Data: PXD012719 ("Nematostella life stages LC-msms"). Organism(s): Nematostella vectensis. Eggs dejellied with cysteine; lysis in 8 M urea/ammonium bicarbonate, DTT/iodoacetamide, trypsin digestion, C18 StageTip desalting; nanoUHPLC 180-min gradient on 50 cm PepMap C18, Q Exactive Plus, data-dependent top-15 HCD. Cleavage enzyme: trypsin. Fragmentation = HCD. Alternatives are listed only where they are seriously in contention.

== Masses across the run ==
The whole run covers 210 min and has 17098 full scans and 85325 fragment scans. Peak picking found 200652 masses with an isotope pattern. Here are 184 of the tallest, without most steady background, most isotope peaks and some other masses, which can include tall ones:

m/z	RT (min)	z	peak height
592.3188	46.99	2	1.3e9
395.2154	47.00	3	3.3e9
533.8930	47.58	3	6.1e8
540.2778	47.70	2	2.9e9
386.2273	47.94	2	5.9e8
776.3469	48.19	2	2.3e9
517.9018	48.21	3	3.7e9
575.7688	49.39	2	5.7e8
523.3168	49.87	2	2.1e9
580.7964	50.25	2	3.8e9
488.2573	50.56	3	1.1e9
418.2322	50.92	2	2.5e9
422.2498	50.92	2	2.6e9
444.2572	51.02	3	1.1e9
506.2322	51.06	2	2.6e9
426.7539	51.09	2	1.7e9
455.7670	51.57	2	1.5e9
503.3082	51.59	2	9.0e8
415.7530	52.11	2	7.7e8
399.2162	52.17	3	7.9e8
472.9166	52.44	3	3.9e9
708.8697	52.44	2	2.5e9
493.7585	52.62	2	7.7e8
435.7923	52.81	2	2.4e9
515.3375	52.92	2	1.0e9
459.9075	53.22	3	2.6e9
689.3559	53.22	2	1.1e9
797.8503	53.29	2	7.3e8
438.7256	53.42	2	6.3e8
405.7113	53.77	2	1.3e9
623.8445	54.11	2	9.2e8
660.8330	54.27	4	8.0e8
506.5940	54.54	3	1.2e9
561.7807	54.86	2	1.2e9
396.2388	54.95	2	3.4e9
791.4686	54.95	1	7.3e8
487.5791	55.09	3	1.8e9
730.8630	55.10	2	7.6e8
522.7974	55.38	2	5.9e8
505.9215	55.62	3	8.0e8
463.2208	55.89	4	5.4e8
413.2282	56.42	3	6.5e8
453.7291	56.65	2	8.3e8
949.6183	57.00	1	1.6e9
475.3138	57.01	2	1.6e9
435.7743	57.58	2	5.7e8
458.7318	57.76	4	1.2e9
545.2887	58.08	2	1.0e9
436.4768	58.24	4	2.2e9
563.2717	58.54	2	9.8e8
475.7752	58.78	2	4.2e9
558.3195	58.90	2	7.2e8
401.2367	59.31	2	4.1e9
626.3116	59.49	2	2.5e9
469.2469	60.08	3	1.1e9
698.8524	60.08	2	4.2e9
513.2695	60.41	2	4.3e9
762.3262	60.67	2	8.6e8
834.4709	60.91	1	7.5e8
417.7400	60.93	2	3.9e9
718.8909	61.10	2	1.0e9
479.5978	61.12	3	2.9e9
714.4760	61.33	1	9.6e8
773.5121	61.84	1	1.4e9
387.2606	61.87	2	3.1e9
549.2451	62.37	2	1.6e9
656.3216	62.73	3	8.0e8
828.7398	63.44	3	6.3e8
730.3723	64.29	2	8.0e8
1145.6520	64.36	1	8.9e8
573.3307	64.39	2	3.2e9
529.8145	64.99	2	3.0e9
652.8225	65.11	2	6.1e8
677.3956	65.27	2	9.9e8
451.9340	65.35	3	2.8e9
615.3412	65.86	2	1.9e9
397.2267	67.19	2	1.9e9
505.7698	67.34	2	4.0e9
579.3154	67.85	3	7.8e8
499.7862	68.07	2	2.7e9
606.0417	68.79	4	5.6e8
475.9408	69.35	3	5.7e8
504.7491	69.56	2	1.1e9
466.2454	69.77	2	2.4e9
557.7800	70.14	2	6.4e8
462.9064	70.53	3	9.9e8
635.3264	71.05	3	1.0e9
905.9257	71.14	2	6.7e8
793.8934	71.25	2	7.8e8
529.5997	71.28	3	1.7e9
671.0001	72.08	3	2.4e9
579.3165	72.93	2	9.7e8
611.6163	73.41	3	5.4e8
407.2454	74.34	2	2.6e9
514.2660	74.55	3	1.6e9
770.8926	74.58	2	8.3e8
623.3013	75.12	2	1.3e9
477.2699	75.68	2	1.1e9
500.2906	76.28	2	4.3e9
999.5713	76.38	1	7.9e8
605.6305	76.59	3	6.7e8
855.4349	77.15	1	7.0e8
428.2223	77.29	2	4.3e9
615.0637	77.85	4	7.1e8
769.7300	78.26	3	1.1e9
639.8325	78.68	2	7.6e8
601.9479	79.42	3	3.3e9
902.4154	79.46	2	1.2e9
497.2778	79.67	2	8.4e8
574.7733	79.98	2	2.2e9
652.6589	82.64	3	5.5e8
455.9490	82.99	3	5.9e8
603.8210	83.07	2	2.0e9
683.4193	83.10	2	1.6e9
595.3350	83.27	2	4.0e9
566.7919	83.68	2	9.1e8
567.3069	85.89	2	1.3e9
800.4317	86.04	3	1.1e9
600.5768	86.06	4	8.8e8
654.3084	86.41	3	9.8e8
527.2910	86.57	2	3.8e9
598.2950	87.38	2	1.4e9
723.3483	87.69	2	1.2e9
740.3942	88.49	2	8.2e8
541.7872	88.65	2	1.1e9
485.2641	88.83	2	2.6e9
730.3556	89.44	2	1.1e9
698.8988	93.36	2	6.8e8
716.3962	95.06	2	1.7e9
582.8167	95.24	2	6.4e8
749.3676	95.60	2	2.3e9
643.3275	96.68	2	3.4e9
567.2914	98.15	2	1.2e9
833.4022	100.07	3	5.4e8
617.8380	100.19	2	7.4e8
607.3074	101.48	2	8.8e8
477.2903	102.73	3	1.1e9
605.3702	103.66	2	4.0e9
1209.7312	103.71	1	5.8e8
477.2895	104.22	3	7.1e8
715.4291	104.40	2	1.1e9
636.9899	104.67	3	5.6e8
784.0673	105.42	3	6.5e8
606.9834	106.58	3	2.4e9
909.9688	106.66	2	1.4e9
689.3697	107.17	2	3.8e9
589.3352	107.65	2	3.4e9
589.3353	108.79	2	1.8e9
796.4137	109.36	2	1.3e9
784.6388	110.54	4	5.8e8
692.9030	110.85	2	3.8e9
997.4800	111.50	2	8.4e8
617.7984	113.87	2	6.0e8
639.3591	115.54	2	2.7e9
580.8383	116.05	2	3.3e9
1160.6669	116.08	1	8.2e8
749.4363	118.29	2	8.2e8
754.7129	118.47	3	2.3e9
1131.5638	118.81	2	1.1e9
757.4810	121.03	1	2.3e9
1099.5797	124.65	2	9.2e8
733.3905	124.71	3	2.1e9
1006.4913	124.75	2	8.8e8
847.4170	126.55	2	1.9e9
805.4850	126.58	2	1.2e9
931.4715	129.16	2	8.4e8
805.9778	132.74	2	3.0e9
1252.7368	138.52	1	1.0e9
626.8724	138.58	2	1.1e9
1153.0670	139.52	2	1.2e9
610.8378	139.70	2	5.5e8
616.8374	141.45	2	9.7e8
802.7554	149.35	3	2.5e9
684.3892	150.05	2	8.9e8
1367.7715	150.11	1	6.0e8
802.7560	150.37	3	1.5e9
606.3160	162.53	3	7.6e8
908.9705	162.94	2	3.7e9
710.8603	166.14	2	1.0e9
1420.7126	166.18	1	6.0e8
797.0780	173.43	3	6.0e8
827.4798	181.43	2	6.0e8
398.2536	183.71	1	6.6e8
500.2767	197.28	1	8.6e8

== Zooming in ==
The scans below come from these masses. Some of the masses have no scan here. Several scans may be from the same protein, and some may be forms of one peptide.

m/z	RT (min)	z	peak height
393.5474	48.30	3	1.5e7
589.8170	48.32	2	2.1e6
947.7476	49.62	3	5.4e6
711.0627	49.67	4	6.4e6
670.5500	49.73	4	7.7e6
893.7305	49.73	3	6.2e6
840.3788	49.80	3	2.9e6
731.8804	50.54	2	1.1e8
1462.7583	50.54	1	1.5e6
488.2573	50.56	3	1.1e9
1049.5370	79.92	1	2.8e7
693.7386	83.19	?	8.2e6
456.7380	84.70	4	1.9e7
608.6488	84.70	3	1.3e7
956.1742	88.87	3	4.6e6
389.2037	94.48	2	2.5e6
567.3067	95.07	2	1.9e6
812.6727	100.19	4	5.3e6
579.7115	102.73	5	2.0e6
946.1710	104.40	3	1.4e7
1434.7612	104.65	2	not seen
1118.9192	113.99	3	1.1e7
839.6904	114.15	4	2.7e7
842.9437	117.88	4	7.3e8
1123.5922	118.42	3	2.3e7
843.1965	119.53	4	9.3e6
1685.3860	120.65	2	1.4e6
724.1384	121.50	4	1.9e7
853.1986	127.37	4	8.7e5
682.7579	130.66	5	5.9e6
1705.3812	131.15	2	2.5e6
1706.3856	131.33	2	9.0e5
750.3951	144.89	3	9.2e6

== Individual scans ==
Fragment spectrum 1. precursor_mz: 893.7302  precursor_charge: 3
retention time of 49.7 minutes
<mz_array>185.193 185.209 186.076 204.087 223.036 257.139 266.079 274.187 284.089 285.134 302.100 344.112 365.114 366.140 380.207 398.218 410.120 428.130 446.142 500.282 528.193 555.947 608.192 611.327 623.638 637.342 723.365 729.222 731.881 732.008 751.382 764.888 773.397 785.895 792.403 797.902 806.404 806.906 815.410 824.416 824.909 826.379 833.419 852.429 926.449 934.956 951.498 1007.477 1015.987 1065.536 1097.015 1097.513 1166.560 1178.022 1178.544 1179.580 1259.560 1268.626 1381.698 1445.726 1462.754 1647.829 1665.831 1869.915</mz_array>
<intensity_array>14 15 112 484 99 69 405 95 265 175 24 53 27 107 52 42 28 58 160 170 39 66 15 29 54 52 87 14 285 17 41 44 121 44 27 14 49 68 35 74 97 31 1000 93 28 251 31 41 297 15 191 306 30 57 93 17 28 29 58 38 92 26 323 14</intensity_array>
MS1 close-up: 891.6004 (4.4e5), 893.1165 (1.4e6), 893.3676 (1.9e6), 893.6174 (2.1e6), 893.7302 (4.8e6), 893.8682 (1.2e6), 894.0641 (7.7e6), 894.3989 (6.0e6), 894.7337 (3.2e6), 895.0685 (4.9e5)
Fragment assignments: 833.419 Y1++ | 204.087 ox HexNAc | 1665.831 Y1 | 1097.513 Y4++ isotope | 1015.987 Y3++ | 731.881 Y0++ | 934.956 Y2++ | 1097.015 Y4++ | 285.134 b2 | 500.282 y4 | 186.076 ox HexNAc-H2O | 366.140 ox HexHexNAc | 274.187 y2 | 852.429 y7 | 1462.754 Y0 | 257.139 a2 | 555.947 Y1+++ | 623.638 Y2+++ | 637.342 y5 | 380.207 b3-H2O | 398.218 b3 | 751.382 y6 | 528.193 ox Hex2HexNAc | 951.498 y8 | 611.327 b5 | 1065.536 y9
Putative IDs:
1) HFIN(HexNAc2Hex5)VTNHPEVR (highly likely)

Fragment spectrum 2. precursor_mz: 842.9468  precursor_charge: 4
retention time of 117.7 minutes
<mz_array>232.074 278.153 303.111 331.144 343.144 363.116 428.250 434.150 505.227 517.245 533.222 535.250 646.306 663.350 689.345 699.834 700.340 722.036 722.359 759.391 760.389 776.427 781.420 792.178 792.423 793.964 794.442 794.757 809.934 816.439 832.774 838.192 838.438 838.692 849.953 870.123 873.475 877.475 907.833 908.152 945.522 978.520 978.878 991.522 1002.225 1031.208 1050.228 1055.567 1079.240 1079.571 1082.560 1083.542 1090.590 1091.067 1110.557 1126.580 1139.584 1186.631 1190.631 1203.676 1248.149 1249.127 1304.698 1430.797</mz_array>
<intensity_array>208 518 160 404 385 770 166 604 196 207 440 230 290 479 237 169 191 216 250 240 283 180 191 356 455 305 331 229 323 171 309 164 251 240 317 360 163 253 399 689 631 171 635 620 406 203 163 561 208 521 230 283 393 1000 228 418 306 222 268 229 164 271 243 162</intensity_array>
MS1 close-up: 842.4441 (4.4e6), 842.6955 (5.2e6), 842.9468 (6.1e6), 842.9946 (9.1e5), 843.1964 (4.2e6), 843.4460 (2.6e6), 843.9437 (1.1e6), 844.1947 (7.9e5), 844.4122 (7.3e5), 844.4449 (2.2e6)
Fragment assignments: 363.116 b3 | 434.150 b4 | 278.153 y2 | 663.350 y5 | 792.423 y27++++ | 533.222 b5 | 331.144 internal-C(cam)AV | 646.306 b6 | 1083.542 y18-NH3++ | 1249.127 y21++ | 838.438 precursor-H2O++++ | 838.692 precursor-NH3++++ | 759.391 b7 | 535.250 y4 | 794.757 y20+++ | 1186.631 b11 | 517.245 y4-H2O | 1031.208 b27+++ | 505.227 a5 | 428.250 internal-LDKA | 303.111 internal-AC(cam)A
Putative IDs:
1) MAC(cam)AVLLLDKAPTFHHM(ox)QVLVNTVKQEMK (highly likely)

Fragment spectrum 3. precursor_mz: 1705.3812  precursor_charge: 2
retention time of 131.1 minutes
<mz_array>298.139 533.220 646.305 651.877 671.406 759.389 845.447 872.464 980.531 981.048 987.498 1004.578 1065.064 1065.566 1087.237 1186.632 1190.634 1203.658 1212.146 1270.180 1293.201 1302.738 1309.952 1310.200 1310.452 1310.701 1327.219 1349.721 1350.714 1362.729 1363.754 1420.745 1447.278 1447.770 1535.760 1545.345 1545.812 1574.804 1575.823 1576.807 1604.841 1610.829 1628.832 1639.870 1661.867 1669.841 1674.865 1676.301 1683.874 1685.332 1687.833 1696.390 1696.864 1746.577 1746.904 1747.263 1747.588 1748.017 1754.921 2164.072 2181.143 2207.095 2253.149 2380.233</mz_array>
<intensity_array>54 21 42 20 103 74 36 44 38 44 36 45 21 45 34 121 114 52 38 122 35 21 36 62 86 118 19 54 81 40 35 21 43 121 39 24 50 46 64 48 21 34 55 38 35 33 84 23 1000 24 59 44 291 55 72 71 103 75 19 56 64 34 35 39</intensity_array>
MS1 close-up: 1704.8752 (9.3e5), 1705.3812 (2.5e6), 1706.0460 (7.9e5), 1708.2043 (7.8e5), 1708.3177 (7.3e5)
Fragment assignments: 1696.864 precursor-NH3++ | 1186.632 b11 | 759.389 b7 | 2164.072 b19 | 872.464 b8 | 1696.390 precursor-H2O++ | 646.305 b6 | 1639.870 y28++ | 1212.146 y20++ | 987.498 b9 | 2207.095 y18-NH3 | 1604.841 y13 | 533.220 b5
Putative IDs:
1) MAC(cam)AVLLLDKAPTFHHMQVLVNTVK(cam)QEMK (less likely)
2) MAC(cam)AVLLLDKAPTFHHMQVLVNTVKQE(cam)MK (less likely)
Same sequence; the site is what is uncertain.

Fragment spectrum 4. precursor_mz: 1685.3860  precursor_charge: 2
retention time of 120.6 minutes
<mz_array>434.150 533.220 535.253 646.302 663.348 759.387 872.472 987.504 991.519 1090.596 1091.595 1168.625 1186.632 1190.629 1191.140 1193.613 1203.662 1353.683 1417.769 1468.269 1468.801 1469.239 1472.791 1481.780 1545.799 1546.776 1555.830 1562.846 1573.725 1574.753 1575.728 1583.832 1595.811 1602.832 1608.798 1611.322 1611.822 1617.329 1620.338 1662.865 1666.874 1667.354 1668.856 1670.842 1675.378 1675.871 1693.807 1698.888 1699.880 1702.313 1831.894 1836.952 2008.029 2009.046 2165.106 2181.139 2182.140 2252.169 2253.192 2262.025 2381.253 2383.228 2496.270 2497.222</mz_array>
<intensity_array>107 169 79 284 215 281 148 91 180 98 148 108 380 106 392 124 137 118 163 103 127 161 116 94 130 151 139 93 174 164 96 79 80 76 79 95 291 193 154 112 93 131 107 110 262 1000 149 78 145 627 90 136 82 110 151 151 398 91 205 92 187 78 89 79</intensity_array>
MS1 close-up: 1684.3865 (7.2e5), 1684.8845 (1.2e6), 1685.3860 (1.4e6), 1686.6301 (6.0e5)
Fragment assignments: 1675.871 precursor-H2O++ | 1186.632 b11 | 1611.822 b28++ | 646.302 b6 | 759.387 b7 | 663.348 y5 | 533.220 b5 | 1546.776 y13-NH3 | 2165.106 y18-H2O | 872.472 b8 | 1545.799 y13-H2O | 1353.683 b24++ | 1472.791 b26-H2O++ | 1168.625 b11-H2O | 1668.856 b15 | 434.150 b4 | 1481.780 b26++ | 987.504 b9 | 535.253 y4 | 1583.832 y27++ | 1602.832 b28-H2O++
Putative IDs:
1) MAC(cam)AVLLLDKAPTFHHM(ox)QVLVNTVKQEMK with an M+1 precursor (about even)
2) MAC(cam)AVLLLDKAPTFHHM(ox)QVLVN(deam)TVKQEMK (less likely)
The extra dalton could be deamidation or an isotope peak.

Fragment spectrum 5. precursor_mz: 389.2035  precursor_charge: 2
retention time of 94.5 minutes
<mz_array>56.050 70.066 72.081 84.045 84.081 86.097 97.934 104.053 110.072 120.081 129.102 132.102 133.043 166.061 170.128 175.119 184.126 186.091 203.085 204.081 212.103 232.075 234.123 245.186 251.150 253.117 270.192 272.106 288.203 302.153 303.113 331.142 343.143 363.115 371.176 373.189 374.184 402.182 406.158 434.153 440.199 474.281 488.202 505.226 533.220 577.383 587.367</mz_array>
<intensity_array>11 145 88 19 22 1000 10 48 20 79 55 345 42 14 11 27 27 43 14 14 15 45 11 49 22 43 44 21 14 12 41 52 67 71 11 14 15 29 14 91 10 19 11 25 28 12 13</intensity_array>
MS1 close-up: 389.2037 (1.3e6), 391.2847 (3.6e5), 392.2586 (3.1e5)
Compared with scan 2, this peptide measures about 2591.37 Da lighter. Recurring here: scan 2's b3, b4 and b5.
Fragment assignments: 86.097 imm. L/I | 132.102 y1 | 434.153 b4 | 72.081 imm. V | 363.115 b3 | 331.142 internal-C(cam)AV | 245.186 y2 | 104.053 imm. M | 232.075 internal-AC(cam) | 133.043 imm. C(cam) | 303.113 internal-AC(cam)A | 402.182 internal-AC(cam)AV | 533.220 b5 | 505.226 a5 | 203.085 b2 | 204.081 internal-AC(cam)-CO | 406.158 a4
Putative IDs:
1) MAC(cam)AVLL (highly likely)

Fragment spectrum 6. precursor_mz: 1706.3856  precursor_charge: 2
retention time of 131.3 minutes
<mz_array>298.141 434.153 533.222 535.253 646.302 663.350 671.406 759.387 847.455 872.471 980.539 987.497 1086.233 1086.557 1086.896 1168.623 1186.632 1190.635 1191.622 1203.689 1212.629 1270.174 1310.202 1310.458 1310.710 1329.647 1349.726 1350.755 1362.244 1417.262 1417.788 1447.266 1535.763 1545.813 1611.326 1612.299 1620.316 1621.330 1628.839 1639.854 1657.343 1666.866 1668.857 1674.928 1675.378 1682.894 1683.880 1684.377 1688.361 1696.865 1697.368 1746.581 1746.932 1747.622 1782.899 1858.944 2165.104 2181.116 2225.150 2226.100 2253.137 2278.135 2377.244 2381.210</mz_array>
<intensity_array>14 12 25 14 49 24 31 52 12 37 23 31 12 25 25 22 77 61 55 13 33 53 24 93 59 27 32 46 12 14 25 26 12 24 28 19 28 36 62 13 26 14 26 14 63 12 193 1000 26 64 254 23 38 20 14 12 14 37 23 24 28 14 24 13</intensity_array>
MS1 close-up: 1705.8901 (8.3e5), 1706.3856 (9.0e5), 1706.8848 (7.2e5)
Fragment assignments: nothing assigned
Putative IDs: unknown

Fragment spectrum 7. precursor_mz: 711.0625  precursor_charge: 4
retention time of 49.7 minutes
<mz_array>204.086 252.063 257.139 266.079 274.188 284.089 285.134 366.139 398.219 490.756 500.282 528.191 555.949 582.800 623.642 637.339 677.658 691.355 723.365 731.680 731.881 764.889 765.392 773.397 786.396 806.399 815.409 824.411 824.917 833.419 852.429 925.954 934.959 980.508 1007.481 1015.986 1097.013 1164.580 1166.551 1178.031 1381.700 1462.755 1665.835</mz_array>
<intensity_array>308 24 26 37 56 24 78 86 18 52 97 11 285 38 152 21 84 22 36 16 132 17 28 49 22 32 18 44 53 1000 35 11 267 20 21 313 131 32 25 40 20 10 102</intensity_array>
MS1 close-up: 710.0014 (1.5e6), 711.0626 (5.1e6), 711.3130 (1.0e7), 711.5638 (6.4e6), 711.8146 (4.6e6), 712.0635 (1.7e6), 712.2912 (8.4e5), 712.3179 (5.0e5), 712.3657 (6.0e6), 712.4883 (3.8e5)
Fragment assignments: 833.419 Y1++ | 1015.986 Y3++ | 204.086 ox HexNAc | 555.949 Y1+++ | 934.959 Y2++ | 623.642 Y2+++ | 731.881 Y0++ | 1097.013 Y4++ | 1665.835 Y1 | 500.282 y4 | 366.139 ox HexHexNAc | 677.658 Y3+++ | 285.134 b2 | 274.188 y2 | 1178.031 Y5++ | 852.429 y7 | 257.139 a2 | 637.339 y5 | 398.219 b3 | 731.680 Y4+++ | 528.191 ox Hex2HexNAc | 1462.755 Y0
Putative IDs:
1) HFIN(HexNAc2Hex6)VTNHPEVR (highly likely)

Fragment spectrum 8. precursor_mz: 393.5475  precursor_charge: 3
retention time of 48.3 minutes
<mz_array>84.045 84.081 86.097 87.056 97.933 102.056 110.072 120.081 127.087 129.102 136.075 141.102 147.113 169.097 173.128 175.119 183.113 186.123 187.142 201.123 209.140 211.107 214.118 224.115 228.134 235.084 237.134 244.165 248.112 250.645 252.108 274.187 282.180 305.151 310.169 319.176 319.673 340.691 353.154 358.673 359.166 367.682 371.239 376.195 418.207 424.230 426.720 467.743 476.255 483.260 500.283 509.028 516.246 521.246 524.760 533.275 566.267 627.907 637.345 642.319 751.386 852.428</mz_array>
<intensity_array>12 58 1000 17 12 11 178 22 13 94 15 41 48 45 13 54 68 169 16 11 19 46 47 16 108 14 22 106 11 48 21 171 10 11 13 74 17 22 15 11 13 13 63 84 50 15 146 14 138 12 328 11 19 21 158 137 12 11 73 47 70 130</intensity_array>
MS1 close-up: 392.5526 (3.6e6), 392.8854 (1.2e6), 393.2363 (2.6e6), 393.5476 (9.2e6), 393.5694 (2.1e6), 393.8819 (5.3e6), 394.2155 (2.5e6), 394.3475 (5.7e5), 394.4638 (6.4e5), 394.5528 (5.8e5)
Fragment assignments: 86.097 imm. L/I | 500.283 y4 | 110.072 imm. H | 274.187 y2 | 186.123 internal-NV-CO | 524.760 y9-NH3++ | 426.720 y7++ | 476.255 y8++ | 533.275 y9++ | 852.428 y7 | 228.134 b2 | 376.195 y6++ | 319.176 y5++ | 637.345 y5 | 751.386 y6 | 183.113 internal-VT-H2O | 175.119 y1 | 418.207 y7-NH3++ | 250.645 y4++ | 214.118 internal-NV | 211.107 b2-NH3 | 252.108 internal-NH | 87.056 imm. N | 224.115 internal-NH-CO | 353.154 internal-TNH | 467.743 y8-NH3++ | 367.682 y6-NH3++ | 173.128 internal-VT-CO | 310.169 y5-H2O++ | 483.260 y4-NH3 | 84.045 imm. E-H2O | 102.056 imm. E | 201.123 internal-VT
Putative IDs:
1) INVTNHPEVR (almost certain)

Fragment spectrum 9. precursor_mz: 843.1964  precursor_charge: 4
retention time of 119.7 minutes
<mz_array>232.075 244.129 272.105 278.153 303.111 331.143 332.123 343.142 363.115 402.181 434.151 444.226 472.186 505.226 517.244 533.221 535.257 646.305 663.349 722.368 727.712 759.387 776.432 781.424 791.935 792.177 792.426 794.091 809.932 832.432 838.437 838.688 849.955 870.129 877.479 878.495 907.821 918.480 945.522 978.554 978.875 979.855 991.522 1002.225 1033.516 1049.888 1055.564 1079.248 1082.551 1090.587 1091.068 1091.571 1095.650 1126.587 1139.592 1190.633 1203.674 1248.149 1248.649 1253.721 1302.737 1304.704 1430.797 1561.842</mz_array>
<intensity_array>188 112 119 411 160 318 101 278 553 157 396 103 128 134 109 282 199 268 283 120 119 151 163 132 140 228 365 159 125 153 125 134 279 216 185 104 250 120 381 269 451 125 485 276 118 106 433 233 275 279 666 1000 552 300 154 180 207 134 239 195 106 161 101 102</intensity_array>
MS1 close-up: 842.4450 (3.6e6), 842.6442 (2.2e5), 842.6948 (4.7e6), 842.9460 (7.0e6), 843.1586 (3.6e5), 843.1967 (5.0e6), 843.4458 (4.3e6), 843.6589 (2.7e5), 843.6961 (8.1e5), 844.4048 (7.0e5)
Fragment assignments: 363.115 b3 | 278.153 y2 | 434.151 b4 | 663.349 y5 | 533.221 b5 | 646.305 b6 | 535.257 y4 | 759.387 b7 | 505.226 a5 | 838.688 precursor-NH3++++ | 838.437 precursor-H2O++++ | 517.244 y4-H2O
Putative IDs:
1) MAC(cam)AVLLLDKAPTFHHM(ox)QVLVNTVKQEMK with an M+1 precursor (more likely than not)

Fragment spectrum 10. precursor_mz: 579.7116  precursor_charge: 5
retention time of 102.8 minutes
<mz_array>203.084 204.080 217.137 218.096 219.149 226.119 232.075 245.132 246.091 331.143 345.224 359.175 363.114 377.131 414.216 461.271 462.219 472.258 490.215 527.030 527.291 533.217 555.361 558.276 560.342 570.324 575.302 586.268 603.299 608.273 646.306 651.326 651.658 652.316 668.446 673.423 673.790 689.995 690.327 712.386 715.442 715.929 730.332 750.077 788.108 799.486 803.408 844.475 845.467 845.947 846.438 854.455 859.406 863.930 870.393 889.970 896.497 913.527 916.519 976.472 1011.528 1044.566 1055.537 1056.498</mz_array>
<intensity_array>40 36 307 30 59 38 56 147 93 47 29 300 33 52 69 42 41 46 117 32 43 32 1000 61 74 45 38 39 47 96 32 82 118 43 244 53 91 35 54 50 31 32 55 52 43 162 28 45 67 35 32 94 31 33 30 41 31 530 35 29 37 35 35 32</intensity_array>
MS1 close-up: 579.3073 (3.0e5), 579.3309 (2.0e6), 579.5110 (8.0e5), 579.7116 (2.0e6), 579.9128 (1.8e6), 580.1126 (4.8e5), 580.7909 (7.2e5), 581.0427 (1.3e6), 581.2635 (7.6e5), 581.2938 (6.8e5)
Fragment assignments: 854.455 b8-H2O | 560.342 y5 | 673.423 y6 | 788.108 y20+++ | 461.271 y4 | 203.084 b2 | 863.930 b15++ | 363.114 b3 | 533.217 b5 | 646.306 b6
Putative IDs:
1) MAC(cam)AVLLLDK(cm)APTFHHMQVLVNTVK (less likely)

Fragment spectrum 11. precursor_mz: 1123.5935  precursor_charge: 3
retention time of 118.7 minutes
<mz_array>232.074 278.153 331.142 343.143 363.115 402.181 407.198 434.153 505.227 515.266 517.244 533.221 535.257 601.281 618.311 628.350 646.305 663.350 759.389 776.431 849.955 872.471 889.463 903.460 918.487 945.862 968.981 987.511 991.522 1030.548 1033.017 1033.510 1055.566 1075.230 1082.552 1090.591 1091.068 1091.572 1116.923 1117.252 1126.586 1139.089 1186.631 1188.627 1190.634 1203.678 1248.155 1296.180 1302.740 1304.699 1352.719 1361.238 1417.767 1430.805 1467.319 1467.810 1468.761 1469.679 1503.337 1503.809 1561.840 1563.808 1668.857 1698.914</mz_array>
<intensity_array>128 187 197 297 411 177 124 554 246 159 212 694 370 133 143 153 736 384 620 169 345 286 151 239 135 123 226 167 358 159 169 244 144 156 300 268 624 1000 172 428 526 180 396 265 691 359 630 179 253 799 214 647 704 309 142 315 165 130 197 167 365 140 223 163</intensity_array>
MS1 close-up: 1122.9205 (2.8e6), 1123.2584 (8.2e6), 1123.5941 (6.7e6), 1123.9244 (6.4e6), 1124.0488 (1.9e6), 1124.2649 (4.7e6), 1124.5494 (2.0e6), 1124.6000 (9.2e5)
Same neutral mass as scan 2, at another charge. Recurring here: scan 2's b4, b5, b6, b7, b11, y2, y4 and y5.
Fragment assignments: 646.305 b6 | 533.221 b5 | 759.389 b7 | 434.153 b4 | 363.115 b3 | 1186.631 b11 | 663.350 y5 | 535.257 y4 | 872.471 b8 | 505.227 a5 | 903.460 b16++ | 1668.857 b15 | 517.244 y4-H2O | 331.142 internal-C(cam)AV | 278.153 y2 | 402.181 internal-AC(cam)AV | 1503.809 y26++ | 618.311 a6 | 1563.808 y13 | 407.198 y3
Putative IDs:
1) MAC(cam)AVLLLDKAPTFHHM(ox)QVLVNTVKQEMK (highly likely)

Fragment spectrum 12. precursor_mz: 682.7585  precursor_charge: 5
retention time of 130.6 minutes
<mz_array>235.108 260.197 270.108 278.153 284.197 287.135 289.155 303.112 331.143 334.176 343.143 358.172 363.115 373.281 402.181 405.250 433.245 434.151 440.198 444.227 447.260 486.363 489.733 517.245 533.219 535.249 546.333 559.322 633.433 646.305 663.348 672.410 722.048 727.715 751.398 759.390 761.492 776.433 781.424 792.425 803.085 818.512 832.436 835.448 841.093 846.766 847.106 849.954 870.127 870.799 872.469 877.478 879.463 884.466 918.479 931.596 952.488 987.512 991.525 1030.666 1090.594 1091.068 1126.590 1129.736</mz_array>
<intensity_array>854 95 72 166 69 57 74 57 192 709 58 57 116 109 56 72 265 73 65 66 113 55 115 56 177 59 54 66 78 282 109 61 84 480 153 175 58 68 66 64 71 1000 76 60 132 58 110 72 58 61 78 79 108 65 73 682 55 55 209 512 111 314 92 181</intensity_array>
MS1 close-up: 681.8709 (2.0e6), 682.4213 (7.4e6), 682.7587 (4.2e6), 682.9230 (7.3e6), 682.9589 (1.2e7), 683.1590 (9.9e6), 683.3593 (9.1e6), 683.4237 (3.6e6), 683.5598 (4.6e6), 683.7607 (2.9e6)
Fragment assignments: 646.305 b6 | 533.219 b5 | 759.390 b7 | 278.153 y2 | 363.115 b3 | 847.106 y21+++ isotope | 663.348 y5 | 872.469 b8 | 434.151 b4 | 884.466 y22+++ | 535.249 y4 | 846.766 y21+++ | 517.245 y4-H2O | 987.512 b9
Putative IDs:
1) MAC(cam)AVLLLDKAPTFH(cam)HMQVLVNTVKQEMK (less likely)
2) MAC(cam)AVLLLDKAPTFHH(cam)MQVLVNTVKQEMK (less likely)
3) MAC(cam)AVLLLDK(cam)APTFHHMQVLVNTVKQEMK (less likely)
Same sequence; the site is what is uncertain.

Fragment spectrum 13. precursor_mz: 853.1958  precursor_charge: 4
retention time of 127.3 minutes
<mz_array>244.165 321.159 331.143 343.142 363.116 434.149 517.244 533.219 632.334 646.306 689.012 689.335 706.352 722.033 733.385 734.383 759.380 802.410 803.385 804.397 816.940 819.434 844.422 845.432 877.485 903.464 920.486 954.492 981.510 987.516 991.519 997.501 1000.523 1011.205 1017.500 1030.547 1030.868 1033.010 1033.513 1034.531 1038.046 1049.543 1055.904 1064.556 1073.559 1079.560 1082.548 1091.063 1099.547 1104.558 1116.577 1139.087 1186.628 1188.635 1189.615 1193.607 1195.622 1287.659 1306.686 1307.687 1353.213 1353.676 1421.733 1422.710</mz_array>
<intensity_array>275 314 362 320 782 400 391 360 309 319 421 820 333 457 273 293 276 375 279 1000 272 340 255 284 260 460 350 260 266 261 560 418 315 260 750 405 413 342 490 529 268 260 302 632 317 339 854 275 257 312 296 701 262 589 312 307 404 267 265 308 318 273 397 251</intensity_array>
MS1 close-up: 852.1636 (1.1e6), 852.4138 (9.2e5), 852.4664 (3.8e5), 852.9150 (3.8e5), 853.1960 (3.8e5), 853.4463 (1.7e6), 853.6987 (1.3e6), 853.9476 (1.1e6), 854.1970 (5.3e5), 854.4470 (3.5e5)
Against scan 11, the neutral mass is about 41.00 Da heavier. Recurring here: that scan's b3, b4, b5, b6, b7, b11 and b16++.
Fragment assignments: 1082.548 b19++ | 363.116 b3 | 1017.500 y8-NH3 | 1139.087 b20++ | 1188.635 b21++ | 1034.531 y8 | 1033.513 b18++ isotope | 903.464 b16++ | 722.033 b19+++ | 689.012 b18+++ | 434.149 b4 | 517.244 y4-H2O | 802.410 y6-NH3 | 331.143 internal-C(cam)AV | 533.219 b5 | 920.486 y7 | 1033.010 b18++ | 819.434 y6 | 646.306 b6 | 1116.577 y9-NH3 | 759.380 b7 | 1287.659 b23-NH3++ | 1186.628 b11
Putative IDs:
1) MAC(cam)AVLLLDKAPTFHHMQVLVNTVK(cam)QEMK (more likely than not)

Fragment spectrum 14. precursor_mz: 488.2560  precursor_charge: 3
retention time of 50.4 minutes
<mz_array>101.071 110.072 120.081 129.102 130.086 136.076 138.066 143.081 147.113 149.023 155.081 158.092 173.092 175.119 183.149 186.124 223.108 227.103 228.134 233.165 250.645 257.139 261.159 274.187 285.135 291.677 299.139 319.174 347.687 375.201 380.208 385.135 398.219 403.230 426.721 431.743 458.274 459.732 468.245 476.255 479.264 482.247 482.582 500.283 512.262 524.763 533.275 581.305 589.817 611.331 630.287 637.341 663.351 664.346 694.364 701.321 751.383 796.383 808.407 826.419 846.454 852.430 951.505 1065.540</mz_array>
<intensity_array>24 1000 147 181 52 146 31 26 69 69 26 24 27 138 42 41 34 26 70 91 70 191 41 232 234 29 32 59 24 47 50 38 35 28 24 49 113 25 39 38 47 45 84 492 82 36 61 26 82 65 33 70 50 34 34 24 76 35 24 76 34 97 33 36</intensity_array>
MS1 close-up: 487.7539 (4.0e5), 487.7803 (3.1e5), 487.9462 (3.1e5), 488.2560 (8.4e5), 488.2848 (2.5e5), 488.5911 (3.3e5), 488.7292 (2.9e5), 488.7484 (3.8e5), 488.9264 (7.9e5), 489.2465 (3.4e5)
Compared with scan 8, the neutral mass is about 284.13 Da heavier. The peaks in common include that scan's y4++, y5, y5++, y6, y7, y7++, y8++ and y9++. Moved by the same mass: scan 8's b2 to 512.262 (b4 here).
Fragment assignments: 110.072 imm. H | 500.283 y4 | 285.135 b2 | 274.187 y2 | 257.139 a2 | 120.081 imm. F | 175.119 y1 | 852.430 y7 | 233.165 internal-FI-CO | 482.582 precursor-NH3+++ | 512.262 b4 | 589.817 y10++ | 751.383 y6 | 826.419 b7 | 637.341 y5 | 250.645 y4++ | 228.134 internal-IN | 611.331 b5 | 533.275 y9++ | 319.174 y5++ | 380.208 b3-H2O | 663.351 y11++ | 375.201 internal-FIN | 482.247 b8++ | 261.159 internal-FI | 476.255 y8++ | 524.763 y9-NH3++ | 1065.540 y9 | 398.219 b3 | 694.364 b6-H2O | 951.505 y8 | 403.230 y3 | 581.305 y10-NH3++ | 227.103 internal-PE | 426.721 y7++ | 158.092 y1-NH3 | 808.407 b7-H2O | 347.687 b6-H2O++
Putative IDs:
1) HFINVTNHPEVR (almost certain)

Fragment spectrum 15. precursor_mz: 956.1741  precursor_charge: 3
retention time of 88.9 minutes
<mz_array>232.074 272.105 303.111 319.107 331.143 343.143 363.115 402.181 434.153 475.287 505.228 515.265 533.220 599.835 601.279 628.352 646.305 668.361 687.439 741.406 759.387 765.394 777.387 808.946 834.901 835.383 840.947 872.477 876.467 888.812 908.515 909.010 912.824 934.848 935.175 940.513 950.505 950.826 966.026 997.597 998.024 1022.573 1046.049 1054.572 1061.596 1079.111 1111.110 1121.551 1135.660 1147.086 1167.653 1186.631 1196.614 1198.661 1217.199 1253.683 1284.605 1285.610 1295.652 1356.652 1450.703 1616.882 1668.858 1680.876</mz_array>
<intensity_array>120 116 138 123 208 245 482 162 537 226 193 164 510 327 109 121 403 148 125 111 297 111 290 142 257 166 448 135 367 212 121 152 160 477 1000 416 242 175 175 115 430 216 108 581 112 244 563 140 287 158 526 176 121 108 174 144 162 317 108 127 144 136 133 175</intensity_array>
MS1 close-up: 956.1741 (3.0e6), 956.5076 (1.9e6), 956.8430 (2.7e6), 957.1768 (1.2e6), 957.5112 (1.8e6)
Fragment assignments: nothing assigned
Putative IDs: unidentified

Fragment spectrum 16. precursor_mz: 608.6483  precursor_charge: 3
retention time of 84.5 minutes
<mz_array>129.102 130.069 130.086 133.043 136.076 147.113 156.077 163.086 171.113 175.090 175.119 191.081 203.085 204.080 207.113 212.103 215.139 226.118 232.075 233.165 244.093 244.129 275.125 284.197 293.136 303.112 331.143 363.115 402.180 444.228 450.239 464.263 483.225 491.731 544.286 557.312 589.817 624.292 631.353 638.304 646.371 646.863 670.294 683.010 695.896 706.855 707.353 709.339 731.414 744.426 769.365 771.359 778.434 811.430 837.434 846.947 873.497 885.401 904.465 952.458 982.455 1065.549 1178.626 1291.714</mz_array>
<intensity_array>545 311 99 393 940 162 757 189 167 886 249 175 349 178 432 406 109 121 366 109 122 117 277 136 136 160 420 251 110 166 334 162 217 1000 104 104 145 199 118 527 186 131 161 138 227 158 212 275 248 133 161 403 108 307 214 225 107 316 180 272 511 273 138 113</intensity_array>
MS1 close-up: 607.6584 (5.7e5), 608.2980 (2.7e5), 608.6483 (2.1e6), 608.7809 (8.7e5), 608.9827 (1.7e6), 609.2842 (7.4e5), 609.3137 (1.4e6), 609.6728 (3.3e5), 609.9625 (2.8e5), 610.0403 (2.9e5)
Compared with scan 5, the neutral mass is about 1046.53 Da heavier. The peaks in common include scan 5's b2 and b3. Moved by the same mass: that scan's y1 to 1178.626 (y10 here), y2 to 1291.714 (y11 here).
Fragment assignments: 175.090 a2 | 156.077 y1 | 638.304 y5 | 331.143 internal-C(cam)AV | 133.043 imm. C(cam) | 203.085 b2 | 811.430 y14++ | 275.125 y2-H2O | 709.339 y6 | 1065.549 y9 | 952.458 y8 | 363.115 b3 | 731.414 y13++ | 695.896 y12++ | 846.947 y15++ | 837.434 y7 | 444.228 internal-C(cam)AVL | 303.112 internal-AC(cam)A | 589.817 y10++ | 1178.626 y10 | 284.197 internal-AVL | 293.136 y2 | 1291.714 y11 | 402.180 internal-AC(cam)AV
Putative IDs:
1) MAC(cam)AVLLLDKAPTFHH (almost certain)

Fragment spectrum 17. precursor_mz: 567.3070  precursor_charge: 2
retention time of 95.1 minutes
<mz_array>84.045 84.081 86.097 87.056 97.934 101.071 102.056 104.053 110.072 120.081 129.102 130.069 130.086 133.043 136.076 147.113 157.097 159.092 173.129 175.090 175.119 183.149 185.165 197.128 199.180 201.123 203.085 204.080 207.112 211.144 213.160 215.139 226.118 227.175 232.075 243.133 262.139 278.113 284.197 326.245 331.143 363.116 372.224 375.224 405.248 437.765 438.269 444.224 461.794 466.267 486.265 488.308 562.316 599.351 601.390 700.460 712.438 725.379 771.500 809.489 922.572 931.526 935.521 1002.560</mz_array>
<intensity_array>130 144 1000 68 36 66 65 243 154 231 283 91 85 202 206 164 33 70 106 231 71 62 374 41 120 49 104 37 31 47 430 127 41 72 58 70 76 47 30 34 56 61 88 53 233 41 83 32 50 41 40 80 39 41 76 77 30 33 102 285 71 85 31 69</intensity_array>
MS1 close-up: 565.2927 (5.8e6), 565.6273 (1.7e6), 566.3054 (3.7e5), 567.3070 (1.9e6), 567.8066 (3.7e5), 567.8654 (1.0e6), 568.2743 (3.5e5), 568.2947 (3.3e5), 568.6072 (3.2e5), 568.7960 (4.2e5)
Compared with scan 5, the neutral mass is about 356.21 Da heavier. Recurring here: that scan's b2 and b3. Moved by the same mass: scan 5's y1 to 488.308 (y4 here), y2 to 601.390 (y5 here).
Fragment assignments: 86.097 imm. L/I | 129.102 y1-H2O | 104.053 imm. M | 175.090 a2 | 133.043 imm. C(cam) | 147.113 y1 | 84.081 imm. K-NH3 | 203.085 b2 | 771.500 y7 | 130.086 y1-NH3 | 931.526 y8 | 488.308 y4 | 700.460 y6 | 262.139 y2 | 601.390 y5 | 1002.560 y9 | 363.116 b3 | 331.143 internal-C(cam)AV | 375.224 y3 | 466.267 y8++ | 326.245 internal-VLL | 444.224 internal-C(cam)AVL | 284.197 internal-AVL
Putative IDs:
1) MAC(cam)AVLLLDK (almost certain)

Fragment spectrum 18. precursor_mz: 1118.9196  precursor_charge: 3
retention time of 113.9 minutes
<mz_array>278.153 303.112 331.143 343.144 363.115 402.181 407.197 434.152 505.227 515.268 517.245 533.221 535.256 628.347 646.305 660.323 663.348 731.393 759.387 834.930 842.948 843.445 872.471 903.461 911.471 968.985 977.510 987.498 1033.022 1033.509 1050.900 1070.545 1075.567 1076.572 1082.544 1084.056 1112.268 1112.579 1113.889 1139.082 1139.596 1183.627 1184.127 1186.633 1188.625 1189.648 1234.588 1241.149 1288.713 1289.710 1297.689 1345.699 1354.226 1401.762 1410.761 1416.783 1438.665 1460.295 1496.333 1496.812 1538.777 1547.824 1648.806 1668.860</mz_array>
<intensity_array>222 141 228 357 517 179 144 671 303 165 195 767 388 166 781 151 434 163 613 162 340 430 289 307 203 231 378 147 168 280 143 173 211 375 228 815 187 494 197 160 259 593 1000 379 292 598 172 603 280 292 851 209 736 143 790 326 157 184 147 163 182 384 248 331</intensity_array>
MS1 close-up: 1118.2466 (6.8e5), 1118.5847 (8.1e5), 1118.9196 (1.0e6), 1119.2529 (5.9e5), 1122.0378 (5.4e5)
Fragment assignments: 1184.127 y20++ isotope | 1297.689 y22++ | 1084.056 y18++ | 1410.761 y24++ | 646.305 b6 | 533.221 b5 | 1354.226 y23++ | 434.152 b4 | 759.387 b7 | 1241.149 y21++ | 1189.648 y10 | 1183.627 y20++ | 363.115 b3 | 1112.579 precursor-NH3+++ | 663.348 y5 | 843.445 y14++ isotope | 535.256 y4 | 1547.824 y13 | 1186.633 b11 | 977.510 y8 | 1076.572 y9 | 842.948 y14++ | 1668.860 b15 | 1416.783 y12 | 903.461 b16++ | 505.227 a5 | 1188.625 b21++ | 1289.710 y11 isotope | 872.471 b8 | 1288.713 y11 | 968.985 b17++ | 331.143 internal-C(cam)AV | 1082.544 b19++ | 278.153 y2 | 1345.699 b24++ | 911.471 y15++ | 517.245 y4-H2O | 1460.295 y25++ | 402.181 internal-AC(cam)AV | 1033.022 b18++ | 731.393 a7 | 834.930 b15++ | 1139.082 b20++ | 987.498 b9 | 407.197 y3 | 1401.762 y24-H2O++ | 303.112 internal-AC(cam)A
Putative IDs:
1) MAC(cam)AVLLLDKAPTFHHMQVLVNTVKQEMK with an M+2 precursor (almost certain)

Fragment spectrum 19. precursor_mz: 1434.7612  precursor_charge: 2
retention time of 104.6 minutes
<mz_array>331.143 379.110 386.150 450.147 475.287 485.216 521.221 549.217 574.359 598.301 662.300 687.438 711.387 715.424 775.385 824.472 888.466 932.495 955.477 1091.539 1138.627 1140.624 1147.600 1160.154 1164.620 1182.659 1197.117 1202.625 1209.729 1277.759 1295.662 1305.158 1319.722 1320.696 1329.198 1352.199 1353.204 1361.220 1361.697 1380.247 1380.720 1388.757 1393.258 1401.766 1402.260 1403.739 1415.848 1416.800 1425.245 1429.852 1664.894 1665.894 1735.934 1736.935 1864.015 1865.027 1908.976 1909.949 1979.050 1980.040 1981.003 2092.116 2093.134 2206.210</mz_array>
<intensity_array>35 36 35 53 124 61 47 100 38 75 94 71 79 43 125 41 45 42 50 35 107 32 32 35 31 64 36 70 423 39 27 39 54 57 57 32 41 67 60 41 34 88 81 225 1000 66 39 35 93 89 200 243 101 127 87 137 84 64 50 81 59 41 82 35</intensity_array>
Fragment assignments: 775.385 b7 | 1138.627 b11-CH4SO | 549.217 b5 | 662.300 b6 | 711.387 b7-CH4SO | 598.301 b6-CH4SO | 1202.625 b11 | 1361.220 y24++ | 485.216 b5-CH4SO | 1361.697 b24++ | 450.147 b4 | 521.221 a5 | 888.466 b8 | 824.472 b8-CH4SO | 379.110 b3 | 386.150 b4-CH4SO
Putative IDs:
1) M(ox)AC(cam)AVLLLDKAPTFHHM(ox)QVLVNTVK (highly likely)

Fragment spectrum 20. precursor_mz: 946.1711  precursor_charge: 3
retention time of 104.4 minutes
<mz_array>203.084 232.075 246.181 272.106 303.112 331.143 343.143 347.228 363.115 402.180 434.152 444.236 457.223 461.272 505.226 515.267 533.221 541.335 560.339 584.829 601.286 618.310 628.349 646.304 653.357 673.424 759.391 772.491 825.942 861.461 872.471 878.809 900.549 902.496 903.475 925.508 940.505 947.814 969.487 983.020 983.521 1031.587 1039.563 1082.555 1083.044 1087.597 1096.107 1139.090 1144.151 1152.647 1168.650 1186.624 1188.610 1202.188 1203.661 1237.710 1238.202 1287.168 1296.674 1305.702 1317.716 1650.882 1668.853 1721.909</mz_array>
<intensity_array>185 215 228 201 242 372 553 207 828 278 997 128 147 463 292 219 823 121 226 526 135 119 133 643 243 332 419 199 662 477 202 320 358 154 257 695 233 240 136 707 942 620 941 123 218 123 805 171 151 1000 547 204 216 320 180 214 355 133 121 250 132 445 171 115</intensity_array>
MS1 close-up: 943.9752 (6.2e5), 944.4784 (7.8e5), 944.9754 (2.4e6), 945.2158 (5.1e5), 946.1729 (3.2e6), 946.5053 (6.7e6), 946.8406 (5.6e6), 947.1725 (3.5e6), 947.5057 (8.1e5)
Against scan 16, the neutral mass is about 1012.57 Da heavier. Shared peaks include scan 16's b2 and b3. Shifted by that mass, divided by the ion's charge: scan 16's y1 to 1168.650 (y10 here), y2 to 1305.702 (y11 here), y5 to 1650.882 (y14 here), y6 to 1721.909 (y15 here), y10++ to 1096.107 (y19++ here).
Fragment assignments: 1152.647 y20++ | 434.152 b4 | 983.521 y17++ isotope | 1039.563 y18++ | 363.115 b3 | 533.221 b5 | 1096.107 y19++ | 983.020 y17++ | 925.508 y16++ | 825.942 y14++ | 646.304 b6 | 1031.587 y9 | 1168.650 y10 | 584.829 y10++ | 861.461 y15++ | 461.272 y4 | 1650.882 y14 | 759.391 b7 | 331.143 internal-C(cam)AV | 900.549 y8 | 1238.202 y22++ isotope | 673.424 y6 | 878.809 y23+++ | 1202.188 y21++ | 505.226 a5 | 402.180 internal-AC(cam)AV | 1305.702 y11 | 653.357 y11++ | 303.112 internal-AC(cam)A | 940.505 precursor-NH3+++ | 246.181 y2 | 560.339 y5 | 232.075 internal-AC(cam) | 1237.710 y22++ | 347.228 y3 | 1186.624 b11 | 872.471 b8 | 772.491 y7 | 203.084 b2 | 1139.090 b20++ | 1668.853 b15 | 902.496 y24+++ | 969.487 b9-H2O | 1287.168 b23-H2O++ | 1317.716 y23++ | 1087.597 y19-NH3++ | 1082.555 b19++ | 618.310 a6 | 1721.909 y15
Putative IDs:
1) MAC(cam)AVLLLDKAPTFHHMQVLVNTVK (almost certain)

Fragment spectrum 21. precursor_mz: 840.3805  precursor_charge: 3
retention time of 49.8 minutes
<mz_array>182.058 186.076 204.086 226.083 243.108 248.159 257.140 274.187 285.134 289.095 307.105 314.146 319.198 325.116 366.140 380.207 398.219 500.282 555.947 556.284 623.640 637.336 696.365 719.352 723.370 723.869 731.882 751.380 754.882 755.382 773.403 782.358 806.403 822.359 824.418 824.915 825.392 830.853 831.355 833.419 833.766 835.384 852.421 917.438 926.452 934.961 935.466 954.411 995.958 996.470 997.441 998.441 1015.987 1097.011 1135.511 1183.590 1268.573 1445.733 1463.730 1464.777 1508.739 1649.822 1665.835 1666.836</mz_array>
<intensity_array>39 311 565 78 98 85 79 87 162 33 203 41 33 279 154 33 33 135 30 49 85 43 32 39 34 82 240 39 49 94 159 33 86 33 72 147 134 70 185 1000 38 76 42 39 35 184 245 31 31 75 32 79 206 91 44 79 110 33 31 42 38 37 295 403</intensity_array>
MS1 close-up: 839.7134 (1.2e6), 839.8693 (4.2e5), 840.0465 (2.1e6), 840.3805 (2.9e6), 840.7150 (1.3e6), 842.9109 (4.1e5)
Fragment assignments: 833.419 Y1++ | 204.086 ox HexNAc | 1666.836 Y1 isotope | 186.076 ox HexNAc-H2O | 1665.835 Y1 | 935.466 Y2++ isotope | 731.882 Y0++ | 1015.987 Y3++ | 934.961 Y2++ | 285.134 b2 | 366.140 ox HexHexNAc | 500.282 y4 | 1097.011 Y4++ | 274.187 y2 | 623.640 Y2+++ | 257.140 a2 | 556.284 Y1+++ isotope | 637.336 y5 | 852.421 y7 | 751.380 y6 | 380.207 b3-H2O | 398.219 b3 | 555.947 Y1+++
Putative IDs:
1) HFIN(HexNAc2Hex4)VTNHPEVR with an M+2 precursor (highly likely)

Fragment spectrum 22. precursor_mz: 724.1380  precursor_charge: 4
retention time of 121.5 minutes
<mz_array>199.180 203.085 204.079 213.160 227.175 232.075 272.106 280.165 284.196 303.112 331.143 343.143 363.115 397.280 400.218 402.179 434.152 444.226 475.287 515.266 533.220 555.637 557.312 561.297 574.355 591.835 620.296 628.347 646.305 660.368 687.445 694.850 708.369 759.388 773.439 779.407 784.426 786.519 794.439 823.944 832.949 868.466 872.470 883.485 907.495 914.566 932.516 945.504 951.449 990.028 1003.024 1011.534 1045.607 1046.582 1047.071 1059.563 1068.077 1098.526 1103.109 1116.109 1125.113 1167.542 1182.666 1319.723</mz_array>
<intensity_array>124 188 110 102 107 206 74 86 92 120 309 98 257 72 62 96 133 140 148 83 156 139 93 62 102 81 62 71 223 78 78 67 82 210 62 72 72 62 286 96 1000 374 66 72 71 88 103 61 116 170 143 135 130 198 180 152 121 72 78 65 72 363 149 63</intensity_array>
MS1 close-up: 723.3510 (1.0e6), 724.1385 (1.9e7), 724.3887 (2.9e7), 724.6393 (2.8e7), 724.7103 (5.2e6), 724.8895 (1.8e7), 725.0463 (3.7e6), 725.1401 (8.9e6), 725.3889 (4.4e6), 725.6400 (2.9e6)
Fragment assignments: 331.143 internal-C(cam)AV | 363.115 b3 | 646.305 b6 | 759.388 b7 | 203.085 b2 | 533.220 b5 | 1059.563 y18-NH3++ | 1003.024 y17-NH3++ | 444.226 internal-C(cam)AVL | 1011.534 y17++ | 434.152 b4 | 1068.077 y18++ | 303.112 internal-AC(cam)A | 402.179 internal-AC(cam)AV | 284.196 internal-AVL | 397.280 internal-AVLL | 872.470 b8 | 1116.109 y19-NH3++ | 945.504 y16-NH3++
Putative IDs:
1) MAC(cam)AVLLLDKAPTFHH(cam)MQVLVNTVK (less likely)
2) MAC(cam)AVLLLDKAPTFH(cam)HMQVLVNTVK (less likely)
3) MAC(cam)AVLLLDK(cam)APTFHHMQVLVNTVK (less likely)
Same sequence; the site is what is uncertain.

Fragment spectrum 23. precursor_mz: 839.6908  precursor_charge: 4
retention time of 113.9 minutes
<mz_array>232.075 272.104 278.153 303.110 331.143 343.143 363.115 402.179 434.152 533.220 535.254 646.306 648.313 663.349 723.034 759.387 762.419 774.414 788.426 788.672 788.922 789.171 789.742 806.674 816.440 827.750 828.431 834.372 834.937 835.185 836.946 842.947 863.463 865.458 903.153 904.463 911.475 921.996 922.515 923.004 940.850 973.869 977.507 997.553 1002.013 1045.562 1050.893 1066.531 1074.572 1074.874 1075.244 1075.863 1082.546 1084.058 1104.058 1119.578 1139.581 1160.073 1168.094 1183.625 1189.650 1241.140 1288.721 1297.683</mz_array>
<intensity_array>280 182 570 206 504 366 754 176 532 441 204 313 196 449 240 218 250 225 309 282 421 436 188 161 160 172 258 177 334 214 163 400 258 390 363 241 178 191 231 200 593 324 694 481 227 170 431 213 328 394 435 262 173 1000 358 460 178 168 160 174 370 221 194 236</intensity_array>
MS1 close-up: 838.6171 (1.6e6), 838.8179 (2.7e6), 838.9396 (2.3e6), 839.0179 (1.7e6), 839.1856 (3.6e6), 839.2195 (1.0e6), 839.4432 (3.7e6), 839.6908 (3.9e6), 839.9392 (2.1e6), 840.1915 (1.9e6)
Fragment assignments: 1084.058 y18++ | 363.115 b3 | 977.507 y8 | 940.850 y24+++ | 278.153 y2 | 434.152 b4 | 331.143 internal-C(cam)AV | 997.553 y26+++ | 1119.578 y19++ | 663.349 y5 | 533.220 b5 | 1050.893 y27+++ | 842.947 y14++ | 865.458 y22+++ | 1189.650 y10 | 903.153 y23+++ | 834.937 b15++ | 1074.572 y28+++ | 973.869 y25+++ | 646.306 b6 | 232.075 internal-AC(cam) | 863.463 y7 | 762.419 y6 | 1297.683 y22++ | 774.414 y13++ | 1241.140 y21++ | 759.387 b7 | 303.110 internal-AC(cam)A | 535.254 y4 | 1288.721 y11 | 911.475 y15++ | 402.179 internal-AC(cam)AV | 1183.625 y20++ | 1082.546 b19++
Putative IDs:
1) MAC(cam)AVLLLDKAPTFHHMQVLVNTVKQEMK with an M+3 precursor (almost certain)

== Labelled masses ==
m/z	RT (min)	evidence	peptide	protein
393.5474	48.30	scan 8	INVTNHPEVR	Vitellogenin (A7S177)
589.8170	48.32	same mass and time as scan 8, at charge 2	INVTNHPEVR	Vitellogenin (A7S177)
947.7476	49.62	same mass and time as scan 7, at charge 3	HFIN(HexNAc2Hex6)VTNHPEVR	Vitellogenin (A7S177)
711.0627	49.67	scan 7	HFIN(HexNAc2Hex6)VTNHPEVR	Vitellogenin (A7S177)
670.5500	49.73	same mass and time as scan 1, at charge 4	HFIN(HexNAc2Hex5)VTNHPEVR	Vitellogenin (A7S177)
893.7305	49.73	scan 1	HFIN(HexNAc2Hex5)VTNHPEVR	Vitellogenin (A7S177)
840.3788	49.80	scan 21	HFIN(HexNAc2Hex4)VTNHPEVR with an M+2 precursor	Vitellogenin (A7S177)
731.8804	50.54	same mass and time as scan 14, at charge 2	HFINVTNHPEVR	Vitellogenin (A7S177)
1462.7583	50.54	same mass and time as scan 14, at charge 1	HFINVTNHPEVR	Vitellogenin (A7S177)
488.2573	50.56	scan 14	HFINVTNHPEVR	Vitellogenin (A7S177)
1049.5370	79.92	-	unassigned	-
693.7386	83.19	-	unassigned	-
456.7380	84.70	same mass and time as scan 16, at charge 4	MAC(cam)AVLLLDKAPTFHH	Vitellogenin (A7S177)
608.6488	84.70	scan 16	MAC(cam)AVLLLDKAPTFHH	Vitellogenin (A7S177)
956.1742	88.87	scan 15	unassigned	-
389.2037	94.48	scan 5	MAC(cam)AVLL	Vitellogenin (A7S177)
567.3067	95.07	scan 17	MAC(cam)AVLLLDK	Vitellogenin (A7S177)
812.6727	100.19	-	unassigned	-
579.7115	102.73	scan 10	MAC(cam)AVLLLDK(cm)APTFHHMQVLVNTVK (only a guess)	Vitellogenin (A7S177), if the peptide is right
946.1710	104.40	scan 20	MAC(cam)AVLLLDKAPTFHHMQVLVNTVK	Vitellogenin (A7S177)
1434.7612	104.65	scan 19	M(ox)AC(cam)AVLLLDKAPTFHHM(ox)QVLVNTVK	Vitellogenin (A7S177)
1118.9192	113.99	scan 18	MAC(cam)AVLLLDKAPTFHHMQVLVNTVKQEMK with an M+2 precursor	Vitellogenin (A7S177)
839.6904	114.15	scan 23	MAC(cam)AVLLLDKAPTFHHMQVLVNTVKQEMK with an M+3 precursor	Vitellogenin (A7S177)
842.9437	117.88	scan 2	MAC(cam)AVLLLDKAPTFHHM(ox)QVLVNTVKQEMK	Vitellogenin (A7S177)
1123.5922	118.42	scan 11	MAC(cam)AVLLLDKAPTFHHM(ox)QVLVNTVKQEMK	Vitellogenin (A7S177)
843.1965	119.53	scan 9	MAC(cam)AVLLLDKAPTFHHM(ox)QVLVNTVKQEMK with an M+1 precursor (uncertain)	Vitellogenin (A7S177), if the peptide is right
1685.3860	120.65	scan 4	MAC(cam)AVLLLDKAPTFHHM(ox)QVLVNTVKQEMK with an M+1 precursor (uncertain)	Vitellogenin (A7S177)
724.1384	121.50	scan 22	MAC(cam)AVLLLDKAPTFHH(cam)MQVLVNTVK (only a guess)	Vitellogenin (A7S177), if the peptide is right
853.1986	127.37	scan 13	MAC(cam)AVLLLDKAPTFHHMQVLVNTVK(cam)QEMK (uncertain)	Vitellogenin (A7S177), if the peptide is right
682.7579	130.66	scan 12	MAC(cam)AVLLLDKAPTFH(cam)HMQVLVNTVKQEMK (only a guess)	Vitellogenin (A7S177), if the peptide is right
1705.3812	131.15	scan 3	MAC(cam)AVLLLDKAPTFHHMQVLVNTVK(cam)QEMK (only a guess)	Vitellogenin (A7S177), if the peptide is right
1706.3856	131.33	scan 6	unassigned	-
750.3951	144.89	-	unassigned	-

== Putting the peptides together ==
- Scans 1, 2, 4, 5, 7, 8, 11, 14, 16, 17, 18, 19, 20, 21 and 23: 7 peptides of Vitellogenin (NEMVEDRAFT_v1g205229, A7S177). These scans cover residues 620-660 of its 1488 residues. Scans 3, 9, 10, 12, 13 and 22 may belong here too.